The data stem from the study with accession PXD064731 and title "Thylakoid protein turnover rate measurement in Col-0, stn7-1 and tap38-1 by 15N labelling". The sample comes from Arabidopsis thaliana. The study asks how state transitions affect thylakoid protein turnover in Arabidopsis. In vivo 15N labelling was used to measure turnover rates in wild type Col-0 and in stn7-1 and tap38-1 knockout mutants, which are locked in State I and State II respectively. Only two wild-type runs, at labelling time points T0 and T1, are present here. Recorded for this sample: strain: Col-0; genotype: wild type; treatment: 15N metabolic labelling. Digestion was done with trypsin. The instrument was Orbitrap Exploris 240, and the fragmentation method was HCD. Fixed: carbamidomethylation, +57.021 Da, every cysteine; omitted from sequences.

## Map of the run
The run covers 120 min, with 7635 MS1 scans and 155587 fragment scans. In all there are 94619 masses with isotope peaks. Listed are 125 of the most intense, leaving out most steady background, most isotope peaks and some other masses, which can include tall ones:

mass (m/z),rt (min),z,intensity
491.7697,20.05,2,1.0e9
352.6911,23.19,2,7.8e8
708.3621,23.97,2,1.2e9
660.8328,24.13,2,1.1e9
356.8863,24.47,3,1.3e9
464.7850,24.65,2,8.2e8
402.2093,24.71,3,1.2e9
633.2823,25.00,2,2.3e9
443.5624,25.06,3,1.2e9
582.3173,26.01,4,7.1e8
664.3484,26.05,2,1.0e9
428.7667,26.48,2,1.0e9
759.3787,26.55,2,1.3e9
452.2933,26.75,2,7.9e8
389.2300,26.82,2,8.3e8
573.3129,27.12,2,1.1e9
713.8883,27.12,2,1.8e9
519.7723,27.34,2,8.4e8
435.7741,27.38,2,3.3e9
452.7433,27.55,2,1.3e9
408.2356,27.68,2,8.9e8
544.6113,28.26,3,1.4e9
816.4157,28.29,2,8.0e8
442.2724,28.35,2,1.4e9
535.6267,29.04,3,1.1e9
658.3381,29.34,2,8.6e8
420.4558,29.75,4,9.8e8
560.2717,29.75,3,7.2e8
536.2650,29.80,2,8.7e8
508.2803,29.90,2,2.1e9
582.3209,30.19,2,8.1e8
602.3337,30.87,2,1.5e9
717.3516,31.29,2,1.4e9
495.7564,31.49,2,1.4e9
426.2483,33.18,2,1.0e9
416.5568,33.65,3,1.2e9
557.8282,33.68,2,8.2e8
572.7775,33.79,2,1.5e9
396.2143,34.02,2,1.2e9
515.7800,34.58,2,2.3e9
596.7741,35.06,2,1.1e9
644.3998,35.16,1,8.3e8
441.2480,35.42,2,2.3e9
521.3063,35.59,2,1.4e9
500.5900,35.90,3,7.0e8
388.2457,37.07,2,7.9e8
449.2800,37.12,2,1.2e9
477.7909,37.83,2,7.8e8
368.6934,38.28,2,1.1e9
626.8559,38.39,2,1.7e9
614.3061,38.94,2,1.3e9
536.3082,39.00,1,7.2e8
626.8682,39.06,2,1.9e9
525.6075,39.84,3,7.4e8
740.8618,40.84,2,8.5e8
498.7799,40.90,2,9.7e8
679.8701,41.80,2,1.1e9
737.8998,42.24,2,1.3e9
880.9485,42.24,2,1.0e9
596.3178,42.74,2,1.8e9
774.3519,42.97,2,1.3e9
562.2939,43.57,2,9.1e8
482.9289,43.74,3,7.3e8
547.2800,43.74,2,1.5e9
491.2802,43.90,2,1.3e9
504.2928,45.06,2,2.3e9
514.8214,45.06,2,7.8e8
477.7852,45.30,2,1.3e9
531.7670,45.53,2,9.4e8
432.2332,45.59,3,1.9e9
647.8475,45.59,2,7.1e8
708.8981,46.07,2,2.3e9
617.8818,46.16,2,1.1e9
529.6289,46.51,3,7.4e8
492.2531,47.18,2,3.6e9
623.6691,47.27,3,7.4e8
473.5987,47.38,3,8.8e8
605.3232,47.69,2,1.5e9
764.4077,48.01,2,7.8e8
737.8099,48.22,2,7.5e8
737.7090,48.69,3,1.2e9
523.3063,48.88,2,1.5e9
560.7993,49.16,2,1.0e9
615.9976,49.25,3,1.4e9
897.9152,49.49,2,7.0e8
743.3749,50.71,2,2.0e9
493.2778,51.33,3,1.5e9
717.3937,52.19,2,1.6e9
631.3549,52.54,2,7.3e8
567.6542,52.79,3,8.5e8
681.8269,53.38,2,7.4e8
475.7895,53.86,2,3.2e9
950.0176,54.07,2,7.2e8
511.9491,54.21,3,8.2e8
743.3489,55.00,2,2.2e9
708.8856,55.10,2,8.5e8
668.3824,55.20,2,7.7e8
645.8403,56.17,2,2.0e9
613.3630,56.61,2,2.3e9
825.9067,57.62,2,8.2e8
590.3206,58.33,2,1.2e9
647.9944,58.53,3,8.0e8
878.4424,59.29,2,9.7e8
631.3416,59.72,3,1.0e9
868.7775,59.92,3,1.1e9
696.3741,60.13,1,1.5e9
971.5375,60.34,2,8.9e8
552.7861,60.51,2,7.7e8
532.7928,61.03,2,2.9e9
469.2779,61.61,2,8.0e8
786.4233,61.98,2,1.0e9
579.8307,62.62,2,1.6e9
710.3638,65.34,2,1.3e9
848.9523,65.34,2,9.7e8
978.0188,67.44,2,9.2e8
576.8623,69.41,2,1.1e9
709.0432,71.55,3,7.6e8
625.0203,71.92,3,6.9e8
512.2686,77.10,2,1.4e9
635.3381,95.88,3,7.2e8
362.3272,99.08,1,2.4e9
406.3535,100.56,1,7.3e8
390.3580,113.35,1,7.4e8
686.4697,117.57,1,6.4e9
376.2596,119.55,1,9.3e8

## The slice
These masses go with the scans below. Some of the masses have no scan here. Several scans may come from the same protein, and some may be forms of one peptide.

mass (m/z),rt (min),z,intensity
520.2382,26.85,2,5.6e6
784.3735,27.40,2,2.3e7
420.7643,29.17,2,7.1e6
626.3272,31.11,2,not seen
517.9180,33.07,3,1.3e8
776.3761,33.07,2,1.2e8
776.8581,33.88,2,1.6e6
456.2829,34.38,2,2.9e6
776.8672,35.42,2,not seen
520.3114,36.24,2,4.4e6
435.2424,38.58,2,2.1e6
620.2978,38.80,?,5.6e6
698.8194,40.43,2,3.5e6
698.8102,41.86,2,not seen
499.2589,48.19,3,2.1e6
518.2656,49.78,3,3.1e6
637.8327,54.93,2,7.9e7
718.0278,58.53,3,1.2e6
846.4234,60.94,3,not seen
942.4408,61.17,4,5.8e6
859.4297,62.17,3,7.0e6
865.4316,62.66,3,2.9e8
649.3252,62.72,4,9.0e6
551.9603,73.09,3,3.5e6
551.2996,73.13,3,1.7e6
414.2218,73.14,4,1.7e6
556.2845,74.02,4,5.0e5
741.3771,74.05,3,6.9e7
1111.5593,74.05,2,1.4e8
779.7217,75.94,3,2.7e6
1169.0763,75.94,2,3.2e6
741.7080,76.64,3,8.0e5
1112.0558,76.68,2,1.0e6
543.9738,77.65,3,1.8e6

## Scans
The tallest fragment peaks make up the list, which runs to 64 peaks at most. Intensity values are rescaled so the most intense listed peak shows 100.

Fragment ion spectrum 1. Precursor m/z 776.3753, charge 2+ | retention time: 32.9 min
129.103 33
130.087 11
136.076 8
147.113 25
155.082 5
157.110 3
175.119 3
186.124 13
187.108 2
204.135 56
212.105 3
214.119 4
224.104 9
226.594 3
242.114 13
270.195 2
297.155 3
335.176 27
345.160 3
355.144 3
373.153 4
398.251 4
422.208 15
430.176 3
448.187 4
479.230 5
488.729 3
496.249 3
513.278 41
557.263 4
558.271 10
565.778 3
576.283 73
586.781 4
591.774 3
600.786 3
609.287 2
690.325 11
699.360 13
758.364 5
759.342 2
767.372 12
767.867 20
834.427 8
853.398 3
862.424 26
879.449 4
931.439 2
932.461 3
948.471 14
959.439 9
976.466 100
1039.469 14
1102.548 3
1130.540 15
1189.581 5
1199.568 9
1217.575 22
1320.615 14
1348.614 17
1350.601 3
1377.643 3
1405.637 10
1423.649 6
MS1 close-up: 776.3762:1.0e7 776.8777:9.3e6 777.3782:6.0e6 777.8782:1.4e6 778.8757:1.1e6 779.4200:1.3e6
Peak annotations:
- y1, 147.113
- y2, 204.135
- y3, 335.176
- y4, 422.208
- y5, 479.230
- y6, 576.283
- y7, 690.325
- y8, 853.398
- y9, 1039.469
- b2, 270.195
- b3, 398.251
- b4, 513.278
- b5, 699.360
- b6, 862.424
- b7, 976.466
- b9, 1130.540
- b9++, 565.778
- b10, 1217.575
- b10++, 609.287
- b11, 1348.614
- b12, 1405.637
- y1-H2O, 129.103
- y1-NH3, 130.087
- y2-H2O, 186.124
- y2-NH3, 187.108
- y6-H2O, 558.271
- b4-NH3, 496.249
- b7-NH3, 959.439
- b9-NH3++, 557.263
- b10-H2O, 1199.568
- a6, 834.427
- a7, 948.471
- a9, 1102.548
- a10, 1189.581
- a11, 1320.615
- a12, 1377.643
- prec-H2O++, 767.372
- prec-NH3++, 767.867
- int. PG, 155.082
- int. NP, 212.105
- int. PGS-H2O, 224.104
- int. PGS, 242.114
- int. PGSM, 373.153
- int. QDW, 430.176
- imm Y, 136.076
Suggested sequence: RLQDWYNPGSMGK
Match confidence: 99%
From: Photosystem I chlorophyll a/b-binding protein 3-1, chloroplastic (LHCA3, Q9SY97)

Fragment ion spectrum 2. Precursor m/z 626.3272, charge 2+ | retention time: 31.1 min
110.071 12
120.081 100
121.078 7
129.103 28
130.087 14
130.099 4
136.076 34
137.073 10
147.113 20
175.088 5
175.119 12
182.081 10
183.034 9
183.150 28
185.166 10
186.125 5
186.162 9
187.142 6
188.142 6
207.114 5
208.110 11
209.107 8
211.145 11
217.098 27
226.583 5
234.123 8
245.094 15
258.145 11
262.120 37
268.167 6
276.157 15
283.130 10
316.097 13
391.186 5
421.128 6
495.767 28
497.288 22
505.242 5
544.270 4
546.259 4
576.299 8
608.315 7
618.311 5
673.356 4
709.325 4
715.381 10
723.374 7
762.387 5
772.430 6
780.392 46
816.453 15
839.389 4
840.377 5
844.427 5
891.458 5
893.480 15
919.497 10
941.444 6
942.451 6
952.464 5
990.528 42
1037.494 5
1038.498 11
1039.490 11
Peak annotations:
- y1, 147.113
- y2, 276.157
- y3, 391.186
- y5, 576.299
- y6, 723.374
- y7, 780.392
- y8, 893.480
- y9, 990.528
- y9++, 495.767
- b2, 262.120
- y1-H2O, 129.103
- y1-NH3, 130.087
- y2-H2O, 258.145
- y7-H2O, 762.387
- b2-NH3, 245.094
- b8-NH3, 844.427
- b10-H2O++, 544.270
- a2, 234.123
- int. PL-CO, 183.150
- int. GK, 186.125
- int. PL, 211.145
- int. PLG, 268.167
- imm F, 120.081
Suggested sequence: FNPLGFGKDEK
Match confidence: 99%
From: Photosystem I chlorophyll a/b-binding protein 3-1, chloroplastic (LHCA3, Q9SY97)

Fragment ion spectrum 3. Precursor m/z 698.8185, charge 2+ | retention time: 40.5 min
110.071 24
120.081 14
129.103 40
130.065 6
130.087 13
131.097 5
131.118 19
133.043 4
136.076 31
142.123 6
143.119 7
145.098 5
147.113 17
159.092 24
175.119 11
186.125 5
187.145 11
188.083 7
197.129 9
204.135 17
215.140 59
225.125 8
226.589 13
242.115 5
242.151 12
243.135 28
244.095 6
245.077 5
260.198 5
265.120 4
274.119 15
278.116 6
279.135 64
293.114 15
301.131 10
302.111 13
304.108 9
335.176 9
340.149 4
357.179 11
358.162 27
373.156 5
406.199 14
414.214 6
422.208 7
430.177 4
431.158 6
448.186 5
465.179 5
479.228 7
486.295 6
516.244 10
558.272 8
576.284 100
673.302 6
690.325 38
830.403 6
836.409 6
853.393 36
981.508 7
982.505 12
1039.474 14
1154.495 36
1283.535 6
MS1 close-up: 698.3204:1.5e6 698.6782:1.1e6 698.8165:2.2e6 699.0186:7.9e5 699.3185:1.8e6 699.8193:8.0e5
Against scan 1, the neutral mass is about 155.11 Da lighter. Shared peaks include scan 1's y2, y3, y4, y5, y6, y7, y8 and y9. Shifted by that mass: that scan's b3 to 243.135 (b2 here), b4 to 358.162 (b3 here).
Peak annotations:
- y1, 147.113
- y2, 204.135
- y3, 335.176
- y4, 422.208
- y5, 479.228
- y6, 576.284
- y7, 690.325
- y8, 853.393
- y9, 1039.474
- y10, 1154.495
- y11, 1283.535
- b2, 243.135
- b3, 358.162
- y1-H2O, 129.103
- y1-NH3, 130.087
- y2-H2O, 186.125
- y6-H2O, 558.272
- y7-NH3, 673.302
- b2-H2O, 225.125
- b3-H2O, 340.149
- a2, 215.140
- int. PGS, 242.115
- int. Q[+0.9840]D, 245.077
- int. YN, 278.116
- int. PGSM, 373.156
- int. PGSMG, 430.177
- int. Q[+0.9840]DW, 431.158
- int. DWY, 465.179
- imm Y, 136.076
- imm W, 159.092
Suggested sequence: LQ[+0.9840]DWYNPGSMGK
Match confidence: 95%
From: Photosystem I chlorophyll a/b-binding protein 3-1, chloroplastic (LHCA3, Q9SY97)

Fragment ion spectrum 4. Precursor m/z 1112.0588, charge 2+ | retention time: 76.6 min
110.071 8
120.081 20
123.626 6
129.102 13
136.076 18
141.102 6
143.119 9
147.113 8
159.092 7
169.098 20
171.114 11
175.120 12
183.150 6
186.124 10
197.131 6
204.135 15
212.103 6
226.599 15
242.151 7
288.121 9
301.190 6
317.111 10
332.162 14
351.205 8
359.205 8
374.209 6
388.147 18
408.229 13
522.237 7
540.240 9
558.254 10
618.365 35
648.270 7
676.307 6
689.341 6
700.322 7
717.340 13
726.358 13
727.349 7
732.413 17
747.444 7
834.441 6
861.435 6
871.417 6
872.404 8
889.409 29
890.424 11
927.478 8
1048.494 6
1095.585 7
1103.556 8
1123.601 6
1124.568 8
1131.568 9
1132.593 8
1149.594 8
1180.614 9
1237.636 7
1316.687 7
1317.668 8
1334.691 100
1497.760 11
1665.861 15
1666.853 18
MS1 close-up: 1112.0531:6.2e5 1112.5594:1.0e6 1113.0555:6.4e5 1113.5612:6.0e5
Peak annotations:
- y1, 147.113
- y2, 204.135
- y3, 351.205
- y4, 408.229
- y6, 618.365
- y7, 732.413
- y10, 1123.601
- y11, 1180.614
- y12, 1237.636
- y13, 1334.691
- y14, 1497.760
- y16, 1665.861
- b2, 171.114
- b3, 242.151
- b7, 558.254
- b10, 889.409
- y1-H2O, 129.102
- y2-H2O, 186.124
- y13-NH3, 1317.668
- b7-H2O, 540.240
- a2, 143.119
- int. PA-CO, 141.102
- int. PA, 169.098
- int. NP, 212.103
- int. GSGN[+0.9840], 317.111
- int. PAY, 332.162
- imm F, 120.081
- imm Y, 136.076
- y16 isotope, 1666.853
Suggested sequence: GLAGSGN[+0.9840]PAYPGGPFFNPLGFGK
Match confidence: 95%
From: Photosystem I chlorophyll a/b-binding protein 3-1, chloroplastic (LHCA3, Q9SY97)

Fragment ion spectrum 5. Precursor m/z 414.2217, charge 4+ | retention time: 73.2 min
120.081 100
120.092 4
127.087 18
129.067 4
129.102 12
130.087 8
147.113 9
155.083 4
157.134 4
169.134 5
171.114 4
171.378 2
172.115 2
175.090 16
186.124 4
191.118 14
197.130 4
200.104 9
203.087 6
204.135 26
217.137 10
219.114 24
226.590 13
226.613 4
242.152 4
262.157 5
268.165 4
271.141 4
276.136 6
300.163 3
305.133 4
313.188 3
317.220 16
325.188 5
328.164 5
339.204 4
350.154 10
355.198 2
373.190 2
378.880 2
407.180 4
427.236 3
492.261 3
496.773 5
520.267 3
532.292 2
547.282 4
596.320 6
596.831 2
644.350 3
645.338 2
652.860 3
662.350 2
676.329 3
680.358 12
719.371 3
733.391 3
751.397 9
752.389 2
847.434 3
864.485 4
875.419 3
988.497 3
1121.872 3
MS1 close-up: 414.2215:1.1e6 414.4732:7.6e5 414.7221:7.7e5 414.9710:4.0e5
Peak annotations:
- y1, 147.113
- y2, 204.135
- y3, 317.220
- y6, 680.358
- y7, 751.397
- y8, 864.485
- y10++, 496.773
- y11++, 532.292
- y13++, 596.320
- y14++, 652.860
- b2, 219.114
- b3, 350.154
- y1-H2O, 129.102
- y1-NH3, 130.087
- y2-H2O, 186.124
- y6-H2O, 662.350
- y7-H2O, 733.391
- y14-NH3++, 644.350
- a2, 191.118
- int. GA, 129.067
- int. LG, 171.114
- int. AM-CO, 175.090
- int. GAA, 200.104
- int. AM, 203.087
- int. LGA, 242.152
- int. AAGA, 271.141
- int. LGAA, 313.188
- int. AMLG, 373.190
- imm F, 120.081
Suggested sequence: FAMLGAAGAIAPEILGK, carrying an aluminium ion in place of three protons (+23.958 Da) at an undetermined site
Match confidence: 90%
From: Photosystem I chlorophyll a/b-binding protein 3-1, chloroplastic (LHCA3, Q9SY97)

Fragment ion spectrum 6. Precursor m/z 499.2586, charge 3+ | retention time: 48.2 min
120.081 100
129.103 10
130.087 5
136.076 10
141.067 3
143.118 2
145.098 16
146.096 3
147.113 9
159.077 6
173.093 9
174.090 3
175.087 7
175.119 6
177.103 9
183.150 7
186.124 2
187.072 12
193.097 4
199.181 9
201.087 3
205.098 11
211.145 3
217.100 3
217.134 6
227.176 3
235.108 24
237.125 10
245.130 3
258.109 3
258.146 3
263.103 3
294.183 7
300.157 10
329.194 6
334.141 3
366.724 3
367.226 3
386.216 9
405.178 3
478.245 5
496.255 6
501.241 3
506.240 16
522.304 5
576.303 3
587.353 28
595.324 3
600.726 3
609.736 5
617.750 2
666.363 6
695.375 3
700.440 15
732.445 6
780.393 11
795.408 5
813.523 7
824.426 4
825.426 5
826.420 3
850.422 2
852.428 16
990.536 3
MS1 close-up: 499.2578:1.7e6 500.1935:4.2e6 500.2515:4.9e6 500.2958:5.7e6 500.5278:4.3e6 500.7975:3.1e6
Relative to scan 2, the neutral mass is about 244.11 Da heavier. The peaks in common include that scan's y1, y5, y7 and y9. Shifted by that mass: scan 2's b2 to 506.240 (b4 here).
Peak annotations:
- y1, 147.113
- y5, 576.303
- y7, 780.393
- y9, 990.536
- b2, 245.130
- b4, 506.240
- y1-H2O, 129.103
- y1-NH3, 130.087
- y2-H2O, 258.146
- a2, 217.134
- a4, 478.245
- imm F, 120.081
Suggested sequence: PFFNPLGFGKDEK
Match confidence: 65%
Other contenders: another sequence or form, 35%
From: Photosystem I chlorophyll a/b-binding protein 3-1, chloroplastic (LHCA3, Q9SY97), if the peptide is right

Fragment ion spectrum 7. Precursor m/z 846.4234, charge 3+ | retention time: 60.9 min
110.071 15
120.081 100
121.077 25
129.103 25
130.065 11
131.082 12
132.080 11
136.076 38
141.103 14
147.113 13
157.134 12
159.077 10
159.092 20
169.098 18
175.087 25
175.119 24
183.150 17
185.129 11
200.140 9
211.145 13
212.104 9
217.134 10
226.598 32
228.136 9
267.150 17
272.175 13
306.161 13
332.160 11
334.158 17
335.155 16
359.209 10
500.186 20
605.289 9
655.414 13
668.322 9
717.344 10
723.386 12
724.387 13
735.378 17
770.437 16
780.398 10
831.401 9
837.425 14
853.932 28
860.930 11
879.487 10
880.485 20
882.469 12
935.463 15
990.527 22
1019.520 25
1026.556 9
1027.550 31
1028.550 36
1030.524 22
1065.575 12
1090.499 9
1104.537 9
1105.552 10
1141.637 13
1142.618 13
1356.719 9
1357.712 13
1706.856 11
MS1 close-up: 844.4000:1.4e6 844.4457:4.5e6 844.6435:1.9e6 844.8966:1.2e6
Peak annotations:
- y1, 147.113
- y9, 990.527
- y16, 1706.856
- y16++, 853.932
- y17++, 935.463
- b2, 185.129
- b9, 831.401
- y1-H2O, 129.103
- a2, 157.134
- int. PGG, 212.104
- int. PAY, 332.160
- imm F, 120.081
- imm Y, 136.076
Suggested sequence: LAGSGNPAYPGGPFFNPLGFGKDEK
Match confidence: 90%
From: Photosystem I chlorophyll a/b-binding protein 3-1, chloroplastic (LHCA3, Q9SY97)

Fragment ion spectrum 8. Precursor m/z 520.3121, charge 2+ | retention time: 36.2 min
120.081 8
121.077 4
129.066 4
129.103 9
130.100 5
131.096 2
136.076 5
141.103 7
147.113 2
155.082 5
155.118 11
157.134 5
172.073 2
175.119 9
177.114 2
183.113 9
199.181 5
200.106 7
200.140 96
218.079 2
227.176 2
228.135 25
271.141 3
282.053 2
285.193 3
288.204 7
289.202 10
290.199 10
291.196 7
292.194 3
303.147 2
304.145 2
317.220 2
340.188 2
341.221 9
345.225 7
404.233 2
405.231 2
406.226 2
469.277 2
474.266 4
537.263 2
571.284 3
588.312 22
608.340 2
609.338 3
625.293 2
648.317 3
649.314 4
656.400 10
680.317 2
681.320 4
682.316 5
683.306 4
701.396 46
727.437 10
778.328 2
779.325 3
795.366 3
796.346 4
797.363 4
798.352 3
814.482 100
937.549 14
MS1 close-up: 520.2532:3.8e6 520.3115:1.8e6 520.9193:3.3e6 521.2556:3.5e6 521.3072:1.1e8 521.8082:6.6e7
Peak annotations:
- y1, 147.113
- y3, 317.220
- y6, 656.400
- y7, 727.437
- b2, 129.066
- b3, 200.106
- y1-H2O, 129.103
Suggested sequence: AGAIAPEILGK
Match confidence: 65%
Other contenders: another sequence or form, 35%
From: Photosystem I chlorophyll a/b-binding protein 3-1, chloroplastic (LHCA3, Q9SY97), if the peptide is right

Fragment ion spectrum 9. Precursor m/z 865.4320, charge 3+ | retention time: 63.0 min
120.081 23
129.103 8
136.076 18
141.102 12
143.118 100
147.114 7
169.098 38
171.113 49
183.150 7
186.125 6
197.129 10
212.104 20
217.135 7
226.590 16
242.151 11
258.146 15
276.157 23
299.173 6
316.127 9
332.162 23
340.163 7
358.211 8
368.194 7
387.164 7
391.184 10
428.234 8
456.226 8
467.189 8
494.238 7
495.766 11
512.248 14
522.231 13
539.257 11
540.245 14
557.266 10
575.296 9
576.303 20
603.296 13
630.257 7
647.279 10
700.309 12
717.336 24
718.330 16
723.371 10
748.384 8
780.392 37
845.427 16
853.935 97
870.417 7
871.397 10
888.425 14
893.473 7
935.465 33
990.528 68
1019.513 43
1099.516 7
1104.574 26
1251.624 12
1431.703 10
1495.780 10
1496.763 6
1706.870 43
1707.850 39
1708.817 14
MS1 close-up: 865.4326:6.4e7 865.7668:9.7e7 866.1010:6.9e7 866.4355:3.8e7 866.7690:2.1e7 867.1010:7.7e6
Relative to scan 7, the neutral mass is about 57.03 Da heavier. Shared peaks include scan 7's y1, y9, y16, y16++ and y17++. Shifted by that mass: scan 7's b2 to 242.151 (b3 here), b9 to 888.425 (b10 here).
Peak annotations:
- y1, 147.114
- y2, 276.157
- y3, 391.184
- y5, 576.303
- y6, 723.371
- y7, 780.392
- y8, 893.473
- y9, 990.528
- y9++, 495.766
- y10, 1104.574
- y13++, 748.384
- y16, 1706.870
- y16++, 853.935
- y17++, 935.465
- y19++, 1019.513
- b2, 171.113
- b3, 242.151
- b4, 299.173
- b7, 557.266
- b10, 888.425
- b13, 1099.516
- y1-H2O, 129.103
- y2-H2O, 258.146
- y16-NH3++, 845.427
- b5-H2O, 368.194
- b7-H2O, 539.257
- b7-NH3, 540.245
- b10-H2O, 870.417
- b10-NH3, 871.397
- a2, 143.118
- int. PA-CO, 141.102
- int. PA, 169.098
- int. GK, 186.125
- int. NP, 212.104
- int. GSGN, 316.127
- int. PAY, 332.162
- int. GNPA, 340.163
- int. PGGPF, 456.226
- int. PFFNP, 603.296
- imm F, 120.081
- imm Y, 136.076
Suggested sequence: GLAGSGNPAYPGGPFFNPLGFGKDEK
Match confidence: 99%
From: Photosystem I chlorophyll a/b-binding protein 3-1, chloroplastic (LHCA3, Q9SY97)

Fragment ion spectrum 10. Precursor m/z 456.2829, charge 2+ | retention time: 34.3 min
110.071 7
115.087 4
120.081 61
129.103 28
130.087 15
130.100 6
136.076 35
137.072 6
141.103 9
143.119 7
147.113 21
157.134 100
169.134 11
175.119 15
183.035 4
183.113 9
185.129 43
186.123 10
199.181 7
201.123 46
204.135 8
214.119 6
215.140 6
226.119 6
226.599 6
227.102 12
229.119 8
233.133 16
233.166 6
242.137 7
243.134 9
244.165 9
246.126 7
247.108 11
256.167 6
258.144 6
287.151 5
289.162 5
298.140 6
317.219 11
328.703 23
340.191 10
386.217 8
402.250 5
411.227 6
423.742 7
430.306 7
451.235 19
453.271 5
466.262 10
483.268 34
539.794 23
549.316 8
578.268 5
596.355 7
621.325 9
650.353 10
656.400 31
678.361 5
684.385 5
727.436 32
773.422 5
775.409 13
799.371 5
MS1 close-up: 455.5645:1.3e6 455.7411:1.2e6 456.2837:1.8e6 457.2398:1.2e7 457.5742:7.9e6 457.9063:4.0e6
Compared with scan 5, this peptide measures about 742.31 Da lighter. Shared peaks include scan 5's y1, y2 and y3.
Peak annotations:
- y1, 147.113
- y2, 204.135
- y3, 317.219
- y4, 430.306
- y6, 656.400
- y6++, 328.703
- y7, 727.436
- b2, 185.129
- b3, 256.167
- y1-H2O, 129.103
- y1-NH3, 130.087
- y2-H2O, 186.123
- a2, 157.134
- int. APE, 298.140
- int. IAPE, 411.227
- int. PEIL, 453.271
Suggested sequence: AIAPEILGK
Match confidence: 99%
From: Photosystem I chlorophyll a/b-binding protein 3-1, chloroplastic (LHCA3, Q9SY97)

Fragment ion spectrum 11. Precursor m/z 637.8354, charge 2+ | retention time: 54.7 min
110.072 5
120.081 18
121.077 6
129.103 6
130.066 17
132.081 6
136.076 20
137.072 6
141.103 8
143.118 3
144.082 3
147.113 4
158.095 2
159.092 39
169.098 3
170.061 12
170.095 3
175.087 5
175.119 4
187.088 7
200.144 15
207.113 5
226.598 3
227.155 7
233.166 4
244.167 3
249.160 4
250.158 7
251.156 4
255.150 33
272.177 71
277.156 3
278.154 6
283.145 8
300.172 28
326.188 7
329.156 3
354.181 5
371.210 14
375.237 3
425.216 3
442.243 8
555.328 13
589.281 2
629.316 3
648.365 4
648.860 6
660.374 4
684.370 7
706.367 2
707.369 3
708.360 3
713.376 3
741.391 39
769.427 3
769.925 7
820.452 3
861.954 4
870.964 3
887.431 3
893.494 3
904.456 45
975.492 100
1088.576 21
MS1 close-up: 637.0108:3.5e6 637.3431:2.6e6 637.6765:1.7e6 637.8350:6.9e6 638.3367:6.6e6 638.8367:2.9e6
Peak annotations:
- y1, 175.119
- y3, 329.156
- y4, 442.243
- y5, 555.328
- y6, 684.370
- y7, 741.391
- y8, 904.456
- y9, 975.492
- y10, 1088.576
- b2, 300.172
- b3, 371.210
- y1-NH3, 158.095
- y4-NH3, 425.216
- y8-NH3, 887.431
- a2, 272.177
- prec-NH3++, 629.316
- imm Y, 136.076
- imm W, 159.092
Suggested sequence: WLAYGEIIN[-17.0265]GR
Match confidence: 70%
Other contenders: another sequence or form, 30%
From: Photosystem I chlorophyll a/b-binding protein 3-1, chloroplastic (LHCA3, Q9SY97), if the peptide is right

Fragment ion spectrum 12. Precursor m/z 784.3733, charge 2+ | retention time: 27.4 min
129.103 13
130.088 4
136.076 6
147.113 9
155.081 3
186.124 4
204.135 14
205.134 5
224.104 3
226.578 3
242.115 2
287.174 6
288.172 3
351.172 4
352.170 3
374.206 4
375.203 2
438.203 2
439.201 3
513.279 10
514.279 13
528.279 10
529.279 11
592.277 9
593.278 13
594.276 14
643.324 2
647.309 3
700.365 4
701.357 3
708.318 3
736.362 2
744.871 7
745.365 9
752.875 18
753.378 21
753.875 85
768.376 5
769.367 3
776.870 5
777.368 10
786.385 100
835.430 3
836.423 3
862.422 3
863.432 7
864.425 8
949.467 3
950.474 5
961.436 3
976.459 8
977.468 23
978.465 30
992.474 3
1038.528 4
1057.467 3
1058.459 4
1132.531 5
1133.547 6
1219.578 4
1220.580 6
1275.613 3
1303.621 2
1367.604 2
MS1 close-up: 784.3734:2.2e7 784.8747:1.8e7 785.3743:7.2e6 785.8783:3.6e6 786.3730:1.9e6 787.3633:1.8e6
Relative to scan 1, the neutral mass is about 16.00 Da heavier. Recurring here: scan 1's b4, b6, b7, y1 and y2. Shifted by that mass: scan 1's y3 to 351.172, y4 to 438.203, y6 to 592.277.
Peak annotations:
- y1, 147.113
- y2, 204.135
- y3, 351.172
- y4, 438.203
- y6, 592.277
- b4, 513.279
- b6, 862.422
- b7, 976.459
- y1-H2O, 129.103
- y1-NH3, 130.088
- y2-H2O, 186.124
- y3-CH4SO, 287.174
- y4-CH4SO, 374.206
- y6-CH4SO, 528.279
- imm Y, 136.076
Suggested sequence: RLQDWYNPGSM[+15.9949]GK
Match confidence: 90%
From: Photosystem I chlorophyll a/b-binding protein 3-1, chloroplastic (LHCA3, Q9SY97)

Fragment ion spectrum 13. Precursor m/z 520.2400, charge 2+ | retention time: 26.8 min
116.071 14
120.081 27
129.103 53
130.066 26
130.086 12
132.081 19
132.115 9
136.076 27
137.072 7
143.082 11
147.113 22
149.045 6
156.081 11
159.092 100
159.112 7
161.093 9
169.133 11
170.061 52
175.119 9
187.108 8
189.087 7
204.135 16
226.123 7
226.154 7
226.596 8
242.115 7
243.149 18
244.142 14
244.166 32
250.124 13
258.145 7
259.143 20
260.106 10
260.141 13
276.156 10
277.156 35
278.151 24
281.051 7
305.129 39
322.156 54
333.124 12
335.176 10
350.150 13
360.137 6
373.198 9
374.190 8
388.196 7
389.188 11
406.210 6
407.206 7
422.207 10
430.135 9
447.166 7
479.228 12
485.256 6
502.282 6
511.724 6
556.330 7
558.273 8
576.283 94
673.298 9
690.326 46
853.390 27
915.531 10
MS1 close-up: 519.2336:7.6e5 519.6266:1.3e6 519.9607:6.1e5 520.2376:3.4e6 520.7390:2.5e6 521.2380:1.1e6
Against scan 1, the neutral mass is about 512.27 Da lighter. The peaks in common include scan 1's y1, y2, y3, y4, y5, y6, y7 and y8. Moved by the same mass: that scan's b6 to 350.150 (b2 here).
Peak annotations:
- y1, 147.113
- y2, 204.135
- y3, 335.176
- y4, 422.207
- y5, 479.228
- y6, 576.283
- y7, 690.326
- y8, 853.390
- b2, 350.150
- y1-H2O, 129.103
- y1-NH3, 130.086
- y2-NH3, 187.108
- y6-H2O, 558.273
- y7-NH3, 673.298
- b3-NH3, 447.166
- a2, 322.156
- prec-NH3++, 511.724
- int. PGS, 242.115
- int. GSMG, 333.124
- imm Y, 136.076
- imm W, 159.092
Suggested sequence: WYNPGSMGK
Match confidence: 99%
From: Photosystem I chlorophyll a/b-binding protein 3-1, chloroplastic (LHCA3, Q9SY97)

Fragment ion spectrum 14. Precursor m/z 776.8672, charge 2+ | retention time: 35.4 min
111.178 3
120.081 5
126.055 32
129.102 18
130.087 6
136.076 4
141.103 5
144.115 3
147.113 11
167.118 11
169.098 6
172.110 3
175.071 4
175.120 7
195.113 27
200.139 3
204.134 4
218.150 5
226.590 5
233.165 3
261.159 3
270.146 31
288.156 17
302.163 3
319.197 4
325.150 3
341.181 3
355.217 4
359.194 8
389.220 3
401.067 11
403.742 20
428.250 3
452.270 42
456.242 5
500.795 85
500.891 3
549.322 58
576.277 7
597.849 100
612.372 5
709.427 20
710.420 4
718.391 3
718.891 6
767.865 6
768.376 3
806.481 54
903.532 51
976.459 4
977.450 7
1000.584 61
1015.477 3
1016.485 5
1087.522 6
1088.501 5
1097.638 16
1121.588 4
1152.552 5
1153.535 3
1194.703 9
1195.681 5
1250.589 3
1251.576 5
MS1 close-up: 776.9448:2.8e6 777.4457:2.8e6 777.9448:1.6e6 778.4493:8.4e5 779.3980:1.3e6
Peak annotations: none made
Suggested sequence: unassigned

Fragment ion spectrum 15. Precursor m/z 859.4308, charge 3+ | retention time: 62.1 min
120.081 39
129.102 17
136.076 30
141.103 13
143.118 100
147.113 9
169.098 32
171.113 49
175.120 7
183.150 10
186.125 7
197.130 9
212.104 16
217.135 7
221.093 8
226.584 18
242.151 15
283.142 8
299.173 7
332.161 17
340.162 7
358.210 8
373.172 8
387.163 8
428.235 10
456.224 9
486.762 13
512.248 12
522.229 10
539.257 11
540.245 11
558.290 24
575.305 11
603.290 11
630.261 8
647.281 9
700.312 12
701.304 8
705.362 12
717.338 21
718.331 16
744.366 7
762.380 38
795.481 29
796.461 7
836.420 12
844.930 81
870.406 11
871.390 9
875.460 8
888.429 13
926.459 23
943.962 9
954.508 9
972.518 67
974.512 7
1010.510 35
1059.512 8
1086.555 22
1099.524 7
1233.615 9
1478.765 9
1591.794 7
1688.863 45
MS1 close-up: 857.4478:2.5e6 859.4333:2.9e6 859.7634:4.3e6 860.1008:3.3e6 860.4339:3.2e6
Relative to scan 9, this peptide measures about 18.00 Da lighter. Shared peaks include scan 9's b2, b3, b4, b10, b13 and y1. Moved by the same mass: scan 9's y3 to 373.172, y5 to 558.290, y6 to 705.362, y7 to 762.380, y8 to 875.460.
Peak annotations:
- y1, 147.113
- y3, 373.172
- y5, 558.290
- y6, 705.362
- y7, 762.380
- y8, 875.460
- y9, 972.518
- y9++, 486.762
- y10, 1086.555
- y11, 1233.615
- y15, 1591.794
- y16, 1688.863
- y16++, 844.930
- y17++, 926.459
- y19++, 1010.510
- b2, 171.113
- b3, 242.151
- b4, 299.173
- b10, 888.429
- b13, 1099.524
- y1-H2O, 129.102
- y7-H2O, 744.366
- y9-H2O, 954.508
- y16-NH3++, 836.420
- b7-H2O, 539.257
- b7-NH3, 540.245
- b10-H2O, 870.406
- b10-NH3, 871.390
- a2, 143.118
- int. PA-CO, 141.103
- int. PA, 169.098
- int. GK, 186.125
- int. NP, 212.104
- int. NPA, 283.142
- int. PAY, 332.161
- int. GNPA, 340.162
- int. PGGPF, 456.224
- imm F, 120.081
- imm Y, 136.076
Suggested sequence: GLAGSGNPAYPGGPFFNPLGFGKD[-18.0106]EK
Match confidence: 75%
Other contenders: GLAGSGNPAYPGGPFFNPLGFGKDE[-18.0106]K, 15%
These differ only in where the modification sits.
From: Photosystem I chlorophyll a/b-binding protein 3-1, chloroplastic (LHCA3, Q9SY97)

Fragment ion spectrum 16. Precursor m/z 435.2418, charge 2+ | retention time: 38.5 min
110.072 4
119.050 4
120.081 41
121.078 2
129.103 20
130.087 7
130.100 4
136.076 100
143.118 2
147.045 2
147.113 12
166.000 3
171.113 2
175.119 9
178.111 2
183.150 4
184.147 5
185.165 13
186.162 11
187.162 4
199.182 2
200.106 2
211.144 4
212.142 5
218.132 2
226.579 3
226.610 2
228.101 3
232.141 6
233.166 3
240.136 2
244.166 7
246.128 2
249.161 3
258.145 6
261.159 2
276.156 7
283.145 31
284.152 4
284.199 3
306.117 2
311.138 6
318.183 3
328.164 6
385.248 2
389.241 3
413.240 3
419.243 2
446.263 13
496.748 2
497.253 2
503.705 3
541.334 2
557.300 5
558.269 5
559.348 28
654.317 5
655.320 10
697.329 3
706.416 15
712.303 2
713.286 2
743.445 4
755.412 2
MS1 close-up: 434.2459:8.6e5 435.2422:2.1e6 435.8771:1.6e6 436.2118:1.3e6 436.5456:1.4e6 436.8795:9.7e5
Peak annotations:
- y1, 147.113
- y2, 276.156
- y3, 389.241
- y4, 446.263
- y5, 559.348
- y6, 706.416
- b2, 311.138
- y1-H2O, 129.103
- y1-NH3, 130.087
- y2-H2O, 258.145
- y5-H2O, 541.334
- a2, 283.145
- int. LG-CO, 143.118
- int. LG, 171.113
- int. FL-CO, 233.166
- int. FL, 261.159
- int. LGL, 284.199
- int. FLG, 318.183
- int. LGLE, 413.240
- imm F, 120.081
- imm Y, 136.076
Suggested sequence: YFLGLEK
Match confidence: 99%
From: Photosystem I chlorophyll a/b-binding protein 3-1, chloroplastic (LHCA3, Q9SY97)

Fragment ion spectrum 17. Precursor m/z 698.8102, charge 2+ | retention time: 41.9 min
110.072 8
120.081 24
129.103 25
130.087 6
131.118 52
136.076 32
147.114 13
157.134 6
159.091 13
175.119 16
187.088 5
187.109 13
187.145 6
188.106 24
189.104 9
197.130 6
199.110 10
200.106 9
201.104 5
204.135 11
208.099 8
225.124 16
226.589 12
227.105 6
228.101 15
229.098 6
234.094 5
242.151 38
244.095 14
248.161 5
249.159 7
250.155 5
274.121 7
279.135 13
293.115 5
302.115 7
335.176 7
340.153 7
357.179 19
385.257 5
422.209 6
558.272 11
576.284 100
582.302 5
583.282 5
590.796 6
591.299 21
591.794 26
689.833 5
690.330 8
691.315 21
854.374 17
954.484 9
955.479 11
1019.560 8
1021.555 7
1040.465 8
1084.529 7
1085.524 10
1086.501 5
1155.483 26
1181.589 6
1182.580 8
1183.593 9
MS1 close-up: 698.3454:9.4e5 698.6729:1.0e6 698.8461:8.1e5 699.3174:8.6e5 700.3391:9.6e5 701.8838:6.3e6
Same precursor as scan 3. A modification may sit on another residue here, which would move the fragments between the two sites. Recurring here: scan 3's y1, y2, y3, y4 and y6.
Peak annotations:
- y1, 147.114
- y2, 204.135
- y3, 335.176
- y4, 422.209
- y6, 576.284
- y7, 691.315
- y8, 854.374
- y9, 1040.465
- y10, 1155.483
- b2, 242.151
- b3, 357.179
- y1-H2O, 129.103
- y1-NH3, 130.087
- y2-NH3, 187.109
- y6-H2O, 558.272
- b2-NH3, 225.124
- b3-NH3, 340.153
- int. QD, 244.095
- int. DW-CO, 274.121
- int. DW, 302.115
- imm Y, 136.076
- imm W, 159.091
Suggested sequence: LQDWYN[+0.9840]PGSMGK
Match confidence: 98%
From: Photosystem I chlorophyll a/b-binding protein 3-1, chloroplastic (LHCA3, Q9SY97)

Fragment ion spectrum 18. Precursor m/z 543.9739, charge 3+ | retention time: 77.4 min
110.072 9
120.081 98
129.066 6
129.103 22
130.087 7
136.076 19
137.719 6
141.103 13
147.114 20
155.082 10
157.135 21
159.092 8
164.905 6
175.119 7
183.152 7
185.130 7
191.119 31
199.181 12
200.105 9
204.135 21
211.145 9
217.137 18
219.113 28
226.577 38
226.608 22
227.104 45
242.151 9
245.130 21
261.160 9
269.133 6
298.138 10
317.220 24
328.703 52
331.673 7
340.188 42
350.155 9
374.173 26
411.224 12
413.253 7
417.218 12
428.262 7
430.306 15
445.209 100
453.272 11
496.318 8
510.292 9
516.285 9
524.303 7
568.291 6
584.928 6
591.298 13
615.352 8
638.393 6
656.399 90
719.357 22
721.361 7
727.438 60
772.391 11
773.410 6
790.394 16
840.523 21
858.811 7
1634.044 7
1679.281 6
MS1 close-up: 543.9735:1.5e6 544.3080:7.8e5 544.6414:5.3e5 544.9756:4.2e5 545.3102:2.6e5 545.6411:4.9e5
Against scan 5, the neutral mass is about 23.96 Da lighter. Shared peaks include that scan's b2, b3, y1, y2 and y3. Moved by the same mass: that scan's y6 to 656.399, y7 to 727.438, y8 to 840.523.
Peak annotations:
- y1, 147.114
- y2, 204.135
- y3, 317.220
- y4, 430.306
- y6, 656.399
- y6++, 328.703
- y7, 727.438
- y8, 840.523
- b2, 219.113
- b3, 350.155
- b6, 591.298
- b8, 719.357
- b9, 790.394
- y1-H2O, 129.103
- y1-NH3, 130.087
- y6-H2O, 638.393
- b9-H2O, 772.391
- a2, 191.119
- int. GA, 129.066
- int. AI-CO, 157.135
- int. AI, 185.130
- int. GAA, 200.105
- int. PE, 227.104
- int. LGA, 242.151
- int. APE, 298.138
- int. PEI, 340.188
- int. IAPE, 411.224
- int. PEIL, 453.272
- int. PEILG, 510.292
- imm F, 120.081
Suggested sequence: FAMLGAAGAIAPEILGK
Match confidence: 99%
From: Photosystem I chlorophyll a/b-binding protein 3-1, chloroplastic (LHCA3, Q9SY97)

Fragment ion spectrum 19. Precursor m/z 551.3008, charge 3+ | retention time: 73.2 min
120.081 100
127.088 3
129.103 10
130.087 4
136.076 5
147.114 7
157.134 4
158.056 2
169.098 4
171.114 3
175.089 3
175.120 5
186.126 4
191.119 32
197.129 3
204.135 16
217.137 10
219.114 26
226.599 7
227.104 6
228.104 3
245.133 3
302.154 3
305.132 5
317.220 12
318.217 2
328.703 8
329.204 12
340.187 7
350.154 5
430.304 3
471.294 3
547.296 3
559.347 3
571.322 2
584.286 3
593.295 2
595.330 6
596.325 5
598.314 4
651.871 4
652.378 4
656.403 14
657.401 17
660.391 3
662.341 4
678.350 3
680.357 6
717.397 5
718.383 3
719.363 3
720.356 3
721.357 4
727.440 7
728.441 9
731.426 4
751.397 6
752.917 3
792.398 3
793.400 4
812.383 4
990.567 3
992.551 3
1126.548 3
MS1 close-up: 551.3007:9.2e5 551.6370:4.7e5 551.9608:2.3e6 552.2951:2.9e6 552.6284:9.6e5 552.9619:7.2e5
Peak annotations: none made
Suggested sequence: no reliable match

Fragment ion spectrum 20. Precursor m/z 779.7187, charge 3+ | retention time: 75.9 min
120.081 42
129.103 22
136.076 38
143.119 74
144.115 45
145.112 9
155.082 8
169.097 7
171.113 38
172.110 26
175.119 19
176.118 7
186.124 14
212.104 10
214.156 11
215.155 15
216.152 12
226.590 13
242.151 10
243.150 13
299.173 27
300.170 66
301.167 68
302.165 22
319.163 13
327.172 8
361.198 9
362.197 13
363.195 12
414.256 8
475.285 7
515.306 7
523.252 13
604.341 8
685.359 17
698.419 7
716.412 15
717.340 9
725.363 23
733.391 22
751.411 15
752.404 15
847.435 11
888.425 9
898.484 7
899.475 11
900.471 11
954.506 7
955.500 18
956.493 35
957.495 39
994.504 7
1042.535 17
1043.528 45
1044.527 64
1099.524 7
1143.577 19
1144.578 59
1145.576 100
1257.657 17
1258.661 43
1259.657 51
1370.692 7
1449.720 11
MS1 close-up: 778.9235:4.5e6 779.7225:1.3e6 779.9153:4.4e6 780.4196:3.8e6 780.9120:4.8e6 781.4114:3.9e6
Relative to scan 9, this peptide measures about 257.14 Da lighter. Shared peaks include that scan's b2, b3, b4, b10 and b13. Moved by the same mass: scan 9's y5 to 319.163 (y3 here), y7 to 523.252 (y5 here), y9 to 733.391 (y7 here), y10 to 847.435 (y8 here), y16 to 1449.720 (y14 here).
Peak annotations:
- y3, 319.163
- y5, 523.252
- y7, 733.391
- y8, 847.435
- y9, 994.504
- y14, 1449.720
- b2, 171.113
- b3, 242.151
- b4, 299.173
- b9, 725.363
- b10, 888.425
- b13, 1099.524
- a2, 143.119
- a3, 214.156
- int. PGG, 212.104
- imm F, 120.081
- imm Y, 136.076
Suggested sequence: GLAGSGNPAYPGGPFFNPLGFGKD
Match confidence: 90%
From: Photosystem I chlorophyll a/b-binding protein 3-1, chloroplastic (LHCA3, Q9SY97)

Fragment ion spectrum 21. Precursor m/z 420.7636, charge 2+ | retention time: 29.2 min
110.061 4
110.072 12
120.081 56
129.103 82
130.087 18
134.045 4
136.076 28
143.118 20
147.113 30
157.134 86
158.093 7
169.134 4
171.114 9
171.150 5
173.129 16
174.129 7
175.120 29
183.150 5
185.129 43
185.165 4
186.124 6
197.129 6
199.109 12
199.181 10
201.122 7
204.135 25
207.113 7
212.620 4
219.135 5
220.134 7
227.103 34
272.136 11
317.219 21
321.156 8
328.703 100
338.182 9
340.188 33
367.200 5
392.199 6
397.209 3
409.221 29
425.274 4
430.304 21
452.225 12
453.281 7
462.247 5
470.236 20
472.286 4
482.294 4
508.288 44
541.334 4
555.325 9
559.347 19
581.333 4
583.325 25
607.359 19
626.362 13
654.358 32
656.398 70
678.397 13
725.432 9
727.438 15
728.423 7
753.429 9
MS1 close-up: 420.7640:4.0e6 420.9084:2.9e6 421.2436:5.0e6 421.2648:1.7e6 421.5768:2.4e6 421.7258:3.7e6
Against scan 10, the neutral mass is about 71.04 Da lighter. Recurring here: scan 10's y1, y2, y3, y4, y6, y6++ and y7. Moved by the same mass: scan 10's b3 to 185.129 (b2 here).
Peak annotations:
- y1, 147.113
- y2, 204.135
- y3, 317.219
- y4, 430.304
- y5, 559.347
- y6, 656.398
- y6++, 328.703
- y7, 727.438
- b2, 185.129
- y1-H2O, 129.103
- y1-NH3, 130.087
- y2-H2O, 186.124
- y5-H2O, 541.334
- a2, 157.134
- int. PEI, 340.188
Suggested sequence: IAPEILGK
Match confidence: 99%
From: Photosystem I chlorophyll a/b-binding protein 3-1, chloroplastic (LHCA3, Q9SY97)

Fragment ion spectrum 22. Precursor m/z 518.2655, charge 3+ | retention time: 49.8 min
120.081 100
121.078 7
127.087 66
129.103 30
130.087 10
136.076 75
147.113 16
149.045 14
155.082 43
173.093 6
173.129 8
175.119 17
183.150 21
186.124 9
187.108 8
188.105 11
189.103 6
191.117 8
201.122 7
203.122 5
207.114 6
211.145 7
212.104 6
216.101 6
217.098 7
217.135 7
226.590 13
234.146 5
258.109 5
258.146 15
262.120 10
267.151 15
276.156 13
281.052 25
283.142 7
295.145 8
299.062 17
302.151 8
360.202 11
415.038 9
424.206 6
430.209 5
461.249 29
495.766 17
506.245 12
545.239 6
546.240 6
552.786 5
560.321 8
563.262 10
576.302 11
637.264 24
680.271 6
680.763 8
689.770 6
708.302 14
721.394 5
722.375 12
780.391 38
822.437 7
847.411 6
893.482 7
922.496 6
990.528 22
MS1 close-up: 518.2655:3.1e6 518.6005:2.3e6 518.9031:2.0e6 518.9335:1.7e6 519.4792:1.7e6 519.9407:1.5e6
Compared with scan 2, this peptide measures about 301.13 Da heavier. Recurring here: that scan's y1, y2, y5, y7, y8, y9 and y9++. Shifted by that mass: scan 2's b2 to 563.262 (b5 here).
Peak annotations:
- y1, 147.113
- y2, 276.156
- y5, 576.302
- y7, 780.391
- y8, 893.482
- y9, 990.528
- y9++, 495.766
- y10++, 552.786
- b2, 155.082
- b3, 302.151
- b5, 563.262
- y1-H2O, 129.103
- y1-NH3, 130.087
- y2-H2O, 258.146
- b5-NH3, 546.240
- a2, 127.087
- int. PL-CO, 183.150
- int. GK, 186.124
- int. PL, 211.145
- int. NP, 212.104
- int. FN, 262.120
- int. FF-CO, 267.151
- int. FF, 295.145
- int. PFFN, 506.245
- imm F, 120.081
Suggested sequence: GPFFNPLGFGKDEK
Match confidence: 99%
From: Photosystem I chlorophyll a/b-binding protein 3-1, chloroplastic (LHCA3, Q9SY97)

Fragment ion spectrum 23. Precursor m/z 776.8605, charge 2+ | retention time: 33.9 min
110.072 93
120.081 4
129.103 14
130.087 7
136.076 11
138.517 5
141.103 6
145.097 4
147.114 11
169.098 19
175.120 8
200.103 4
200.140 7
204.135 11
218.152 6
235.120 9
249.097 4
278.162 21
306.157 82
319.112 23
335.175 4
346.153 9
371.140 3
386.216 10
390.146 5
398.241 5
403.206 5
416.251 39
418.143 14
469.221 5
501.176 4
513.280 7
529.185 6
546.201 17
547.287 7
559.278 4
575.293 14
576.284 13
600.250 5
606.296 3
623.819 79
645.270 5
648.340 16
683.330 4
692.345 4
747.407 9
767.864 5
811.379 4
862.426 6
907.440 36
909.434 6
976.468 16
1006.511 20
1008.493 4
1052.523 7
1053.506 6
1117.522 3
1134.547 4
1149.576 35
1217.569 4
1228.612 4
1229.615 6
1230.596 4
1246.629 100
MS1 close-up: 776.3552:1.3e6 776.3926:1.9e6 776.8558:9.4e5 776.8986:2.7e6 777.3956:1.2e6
Peak annotations: none made
Suggested sequence: no reliable match

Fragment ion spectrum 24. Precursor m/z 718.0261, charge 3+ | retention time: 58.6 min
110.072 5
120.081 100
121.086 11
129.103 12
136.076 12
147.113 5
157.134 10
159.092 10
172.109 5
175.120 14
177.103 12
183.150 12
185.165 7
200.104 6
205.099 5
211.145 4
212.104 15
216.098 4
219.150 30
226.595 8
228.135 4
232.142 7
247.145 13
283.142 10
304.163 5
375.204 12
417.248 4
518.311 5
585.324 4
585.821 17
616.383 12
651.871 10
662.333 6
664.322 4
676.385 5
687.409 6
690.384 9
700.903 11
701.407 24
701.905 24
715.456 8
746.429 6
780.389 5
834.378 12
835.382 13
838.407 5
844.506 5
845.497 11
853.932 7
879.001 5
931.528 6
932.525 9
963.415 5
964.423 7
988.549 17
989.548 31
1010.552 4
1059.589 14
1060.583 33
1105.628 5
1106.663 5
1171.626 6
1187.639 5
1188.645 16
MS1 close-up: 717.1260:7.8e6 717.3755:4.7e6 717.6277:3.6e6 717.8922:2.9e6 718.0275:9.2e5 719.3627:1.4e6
Against scan 9, the neutral mass is about 442.22 Da lighter. Recurring here: that scan's y1, y7 and y16++.
Peak annotations:
- y1, 147.113
- y7, 780.389
- y16++, 853.932
- b2, 212.104
- b3, 283.142
- y1-H2O, 129.103
- int. LGFG, 375.204
- imm F, 120.081
- imm Y, 136.076
- imm F isotope, 121.086
Suggested sequence: NPAYPGGPFFNPLGFGKDEK
Match confidence: 65%
Other contenders: another sequence or form, 35%
From: Photosystem I chlorophyll a/b-binding protein 3-1, chloroplastic (LHCA3, Q9SY97), if the peptide is right

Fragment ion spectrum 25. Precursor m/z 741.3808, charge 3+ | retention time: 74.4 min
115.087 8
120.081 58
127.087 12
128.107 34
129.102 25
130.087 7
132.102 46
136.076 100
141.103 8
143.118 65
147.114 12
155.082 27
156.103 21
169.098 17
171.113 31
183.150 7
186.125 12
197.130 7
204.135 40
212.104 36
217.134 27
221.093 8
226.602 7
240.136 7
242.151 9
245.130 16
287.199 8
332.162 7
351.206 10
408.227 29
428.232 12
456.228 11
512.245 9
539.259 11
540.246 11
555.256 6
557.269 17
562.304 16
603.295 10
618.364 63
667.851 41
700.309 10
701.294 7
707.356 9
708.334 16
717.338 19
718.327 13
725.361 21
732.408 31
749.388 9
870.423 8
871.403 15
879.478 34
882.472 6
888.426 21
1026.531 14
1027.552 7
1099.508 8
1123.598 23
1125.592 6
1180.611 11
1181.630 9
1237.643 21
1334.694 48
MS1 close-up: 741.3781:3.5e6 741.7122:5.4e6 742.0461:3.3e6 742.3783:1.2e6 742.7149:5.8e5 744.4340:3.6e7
Compared with scan 4, this peptide measures about 0.98 Da lighter. Shared peaks include that scan's y3, y4, y6, y7, y10, y11, y12 and y13. Moved by the same mass: that scan's b7 to 557.269, b10 to 888.426.
Peak annotations:
- y1, 147.114
- y2, 204.135
- y3, 351.206
- y4, 408.227
- y6, 618.364
- y7, 732.408
- y8, 879.478
- y10, 1123.598
- y10++, 562.304
- y11, 1180.611
- y12, 1237.643
- y13, 1334.694
- y13++, 667.851
- y14++, 749.388
- b2, 171.113
- b3, 242.151
- b7, 557.269
- b9, 725.361
- b10, 888.426
- y1-H2O, 129.102
- y1-NH3, 130.087
- y2-H2O, 186.125
- b7-H2O, 539.259
- b7-NH3, 540.246
- b9-H2O, 707.356
- b9-NH3, 708.334
- b10-H2O, 870.423
- b10-NH3, 871.403
- a2, 143.118
- int. PG-CO, 127.087
- int. PA-CO, 141.103
- int. PG, 155.082
- int. PA, 169.098
- int. NP, 212.104
- int. PF-CO, 217.134
- int. PF, 245.130
- int. PAY, 332.162
- int. PGGPF, 456.228
- int. PFFNP, 603.295
- imm F, 120.081
- imm Y, 136.076
Suggested sequence: GLAGSGNPAYPGGPFFNPLGFGK
Match confidence: 99%
From: Photosystem I chlorophyll a/b-binding protein 3-1, chloroplastic (LHCA3, Q9SY97)

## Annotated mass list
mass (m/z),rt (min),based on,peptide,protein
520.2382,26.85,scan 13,WYNPGSMGK,LHCA3
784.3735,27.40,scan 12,RLQDWYNPGSM[+15.9949]GK,LHCA3
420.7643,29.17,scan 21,IAPEILGK,LHCA3
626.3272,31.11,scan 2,FNPLGFGKDEK,LHCA3
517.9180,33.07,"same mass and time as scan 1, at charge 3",RLQDWYNPGSMGK,LHCA3
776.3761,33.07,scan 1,RLQDWYNPGSMGK,LHCA3
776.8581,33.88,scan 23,unknown,-
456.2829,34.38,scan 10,AIAPEILGK,LHCA3
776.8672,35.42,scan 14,unknown,-
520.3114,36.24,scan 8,AGAIAPEILGK (uncertain),"LHCA3, if the peptide is right"
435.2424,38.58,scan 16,YFLGLEK,LHCA3
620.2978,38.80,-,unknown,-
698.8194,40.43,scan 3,LQ[+0.9840]DWYNPGSMGK,LHCA3
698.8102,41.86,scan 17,LQDWYN[+0.9840]PGSMGK,LHCA3
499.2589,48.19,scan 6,PFFNPLGFGKDEK (uncertain),"LHCA3, if the peptide is right"
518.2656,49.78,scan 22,GPFFNPLGFGKDEK,LHCA3
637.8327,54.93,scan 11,WLAYGEIIN[-17.0265]GR (uncertain),"LHCA3, if the peptide is right"
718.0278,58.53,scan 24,NPAYPGGPFFNPLGFGKDEK (uncertain),"LHCA3, if the peptide is right"
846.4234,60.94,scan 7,LAGSGNPAYPGGPFFNPLGFGKDEK,LHCA3
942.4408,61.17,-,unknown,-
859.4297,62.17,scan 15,GLAGSGNPAYPGGPFFNPLGFGKD[-18.0106]EK (site uncertain),LHCA3
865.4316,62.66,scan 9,GLAGSGNPAYPGGPFFNPLGFGKDEK,LHCA3
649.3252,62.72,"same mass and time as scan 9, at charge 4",GLAGSGNPAYPGGPFFNPLGFGKDEK,LHCA3
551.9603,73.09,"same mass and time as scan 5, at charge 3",FAMLGAAGAIAPEILGK with an aluminium ion in place of three protons (+23.958 Da) (unlocalised),LHCA3
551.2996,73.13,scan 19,unknown,-
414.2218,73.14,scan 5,FAMLGAAGAIAPEILGK + an aluminium ion in place of three protons (+23.958 Da) (site open),LHCA3
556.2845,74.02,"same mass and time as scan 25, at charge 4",GLAGSGNPAYPGGPFFNPLGFGK,LHCA3
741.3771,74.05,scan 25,GLAGSGNPAYPGGPFFNPLGFGK,LHCA3
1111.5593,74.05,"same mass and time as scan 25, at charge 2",GLAGSGNPAYPGGPFFNPLGFGK,LHCA3
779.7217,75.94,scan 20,GLAGSGNPAYPGGPFFNPLGFGKD,LHCA3
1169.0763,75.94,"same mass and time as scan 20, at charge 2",GLAGSGNPAYPGGPFFNPLGFGKD,LHCA3
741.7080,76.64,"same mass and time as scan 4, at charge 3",GLAGSGN[+0.9840]PAYPGGPFFNPLGFGK,LHCA3
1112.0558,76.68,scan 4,GLAGSGN[+0.9840]PAYPGGPFFNPLGFGK,LHCA3
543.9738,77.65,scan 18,FAMLGAAGAIAPEILGK,LHCA3

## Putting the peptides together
- Scans 1, 2, 3, 4, 5, 7, 9, 10, 12, 13, 15, 16, 17, 18, 20, 21, 22 and 25: 13 peptides of Photosystem I chlorophyll a/b-binding protein 3-1, chloroplastic (LHCA3, Q9SY97). These scans cover residues 106-122, 170-182 and 184-216 of its 273 residues. Scans 6, 8, 11 and 24 may belong here too.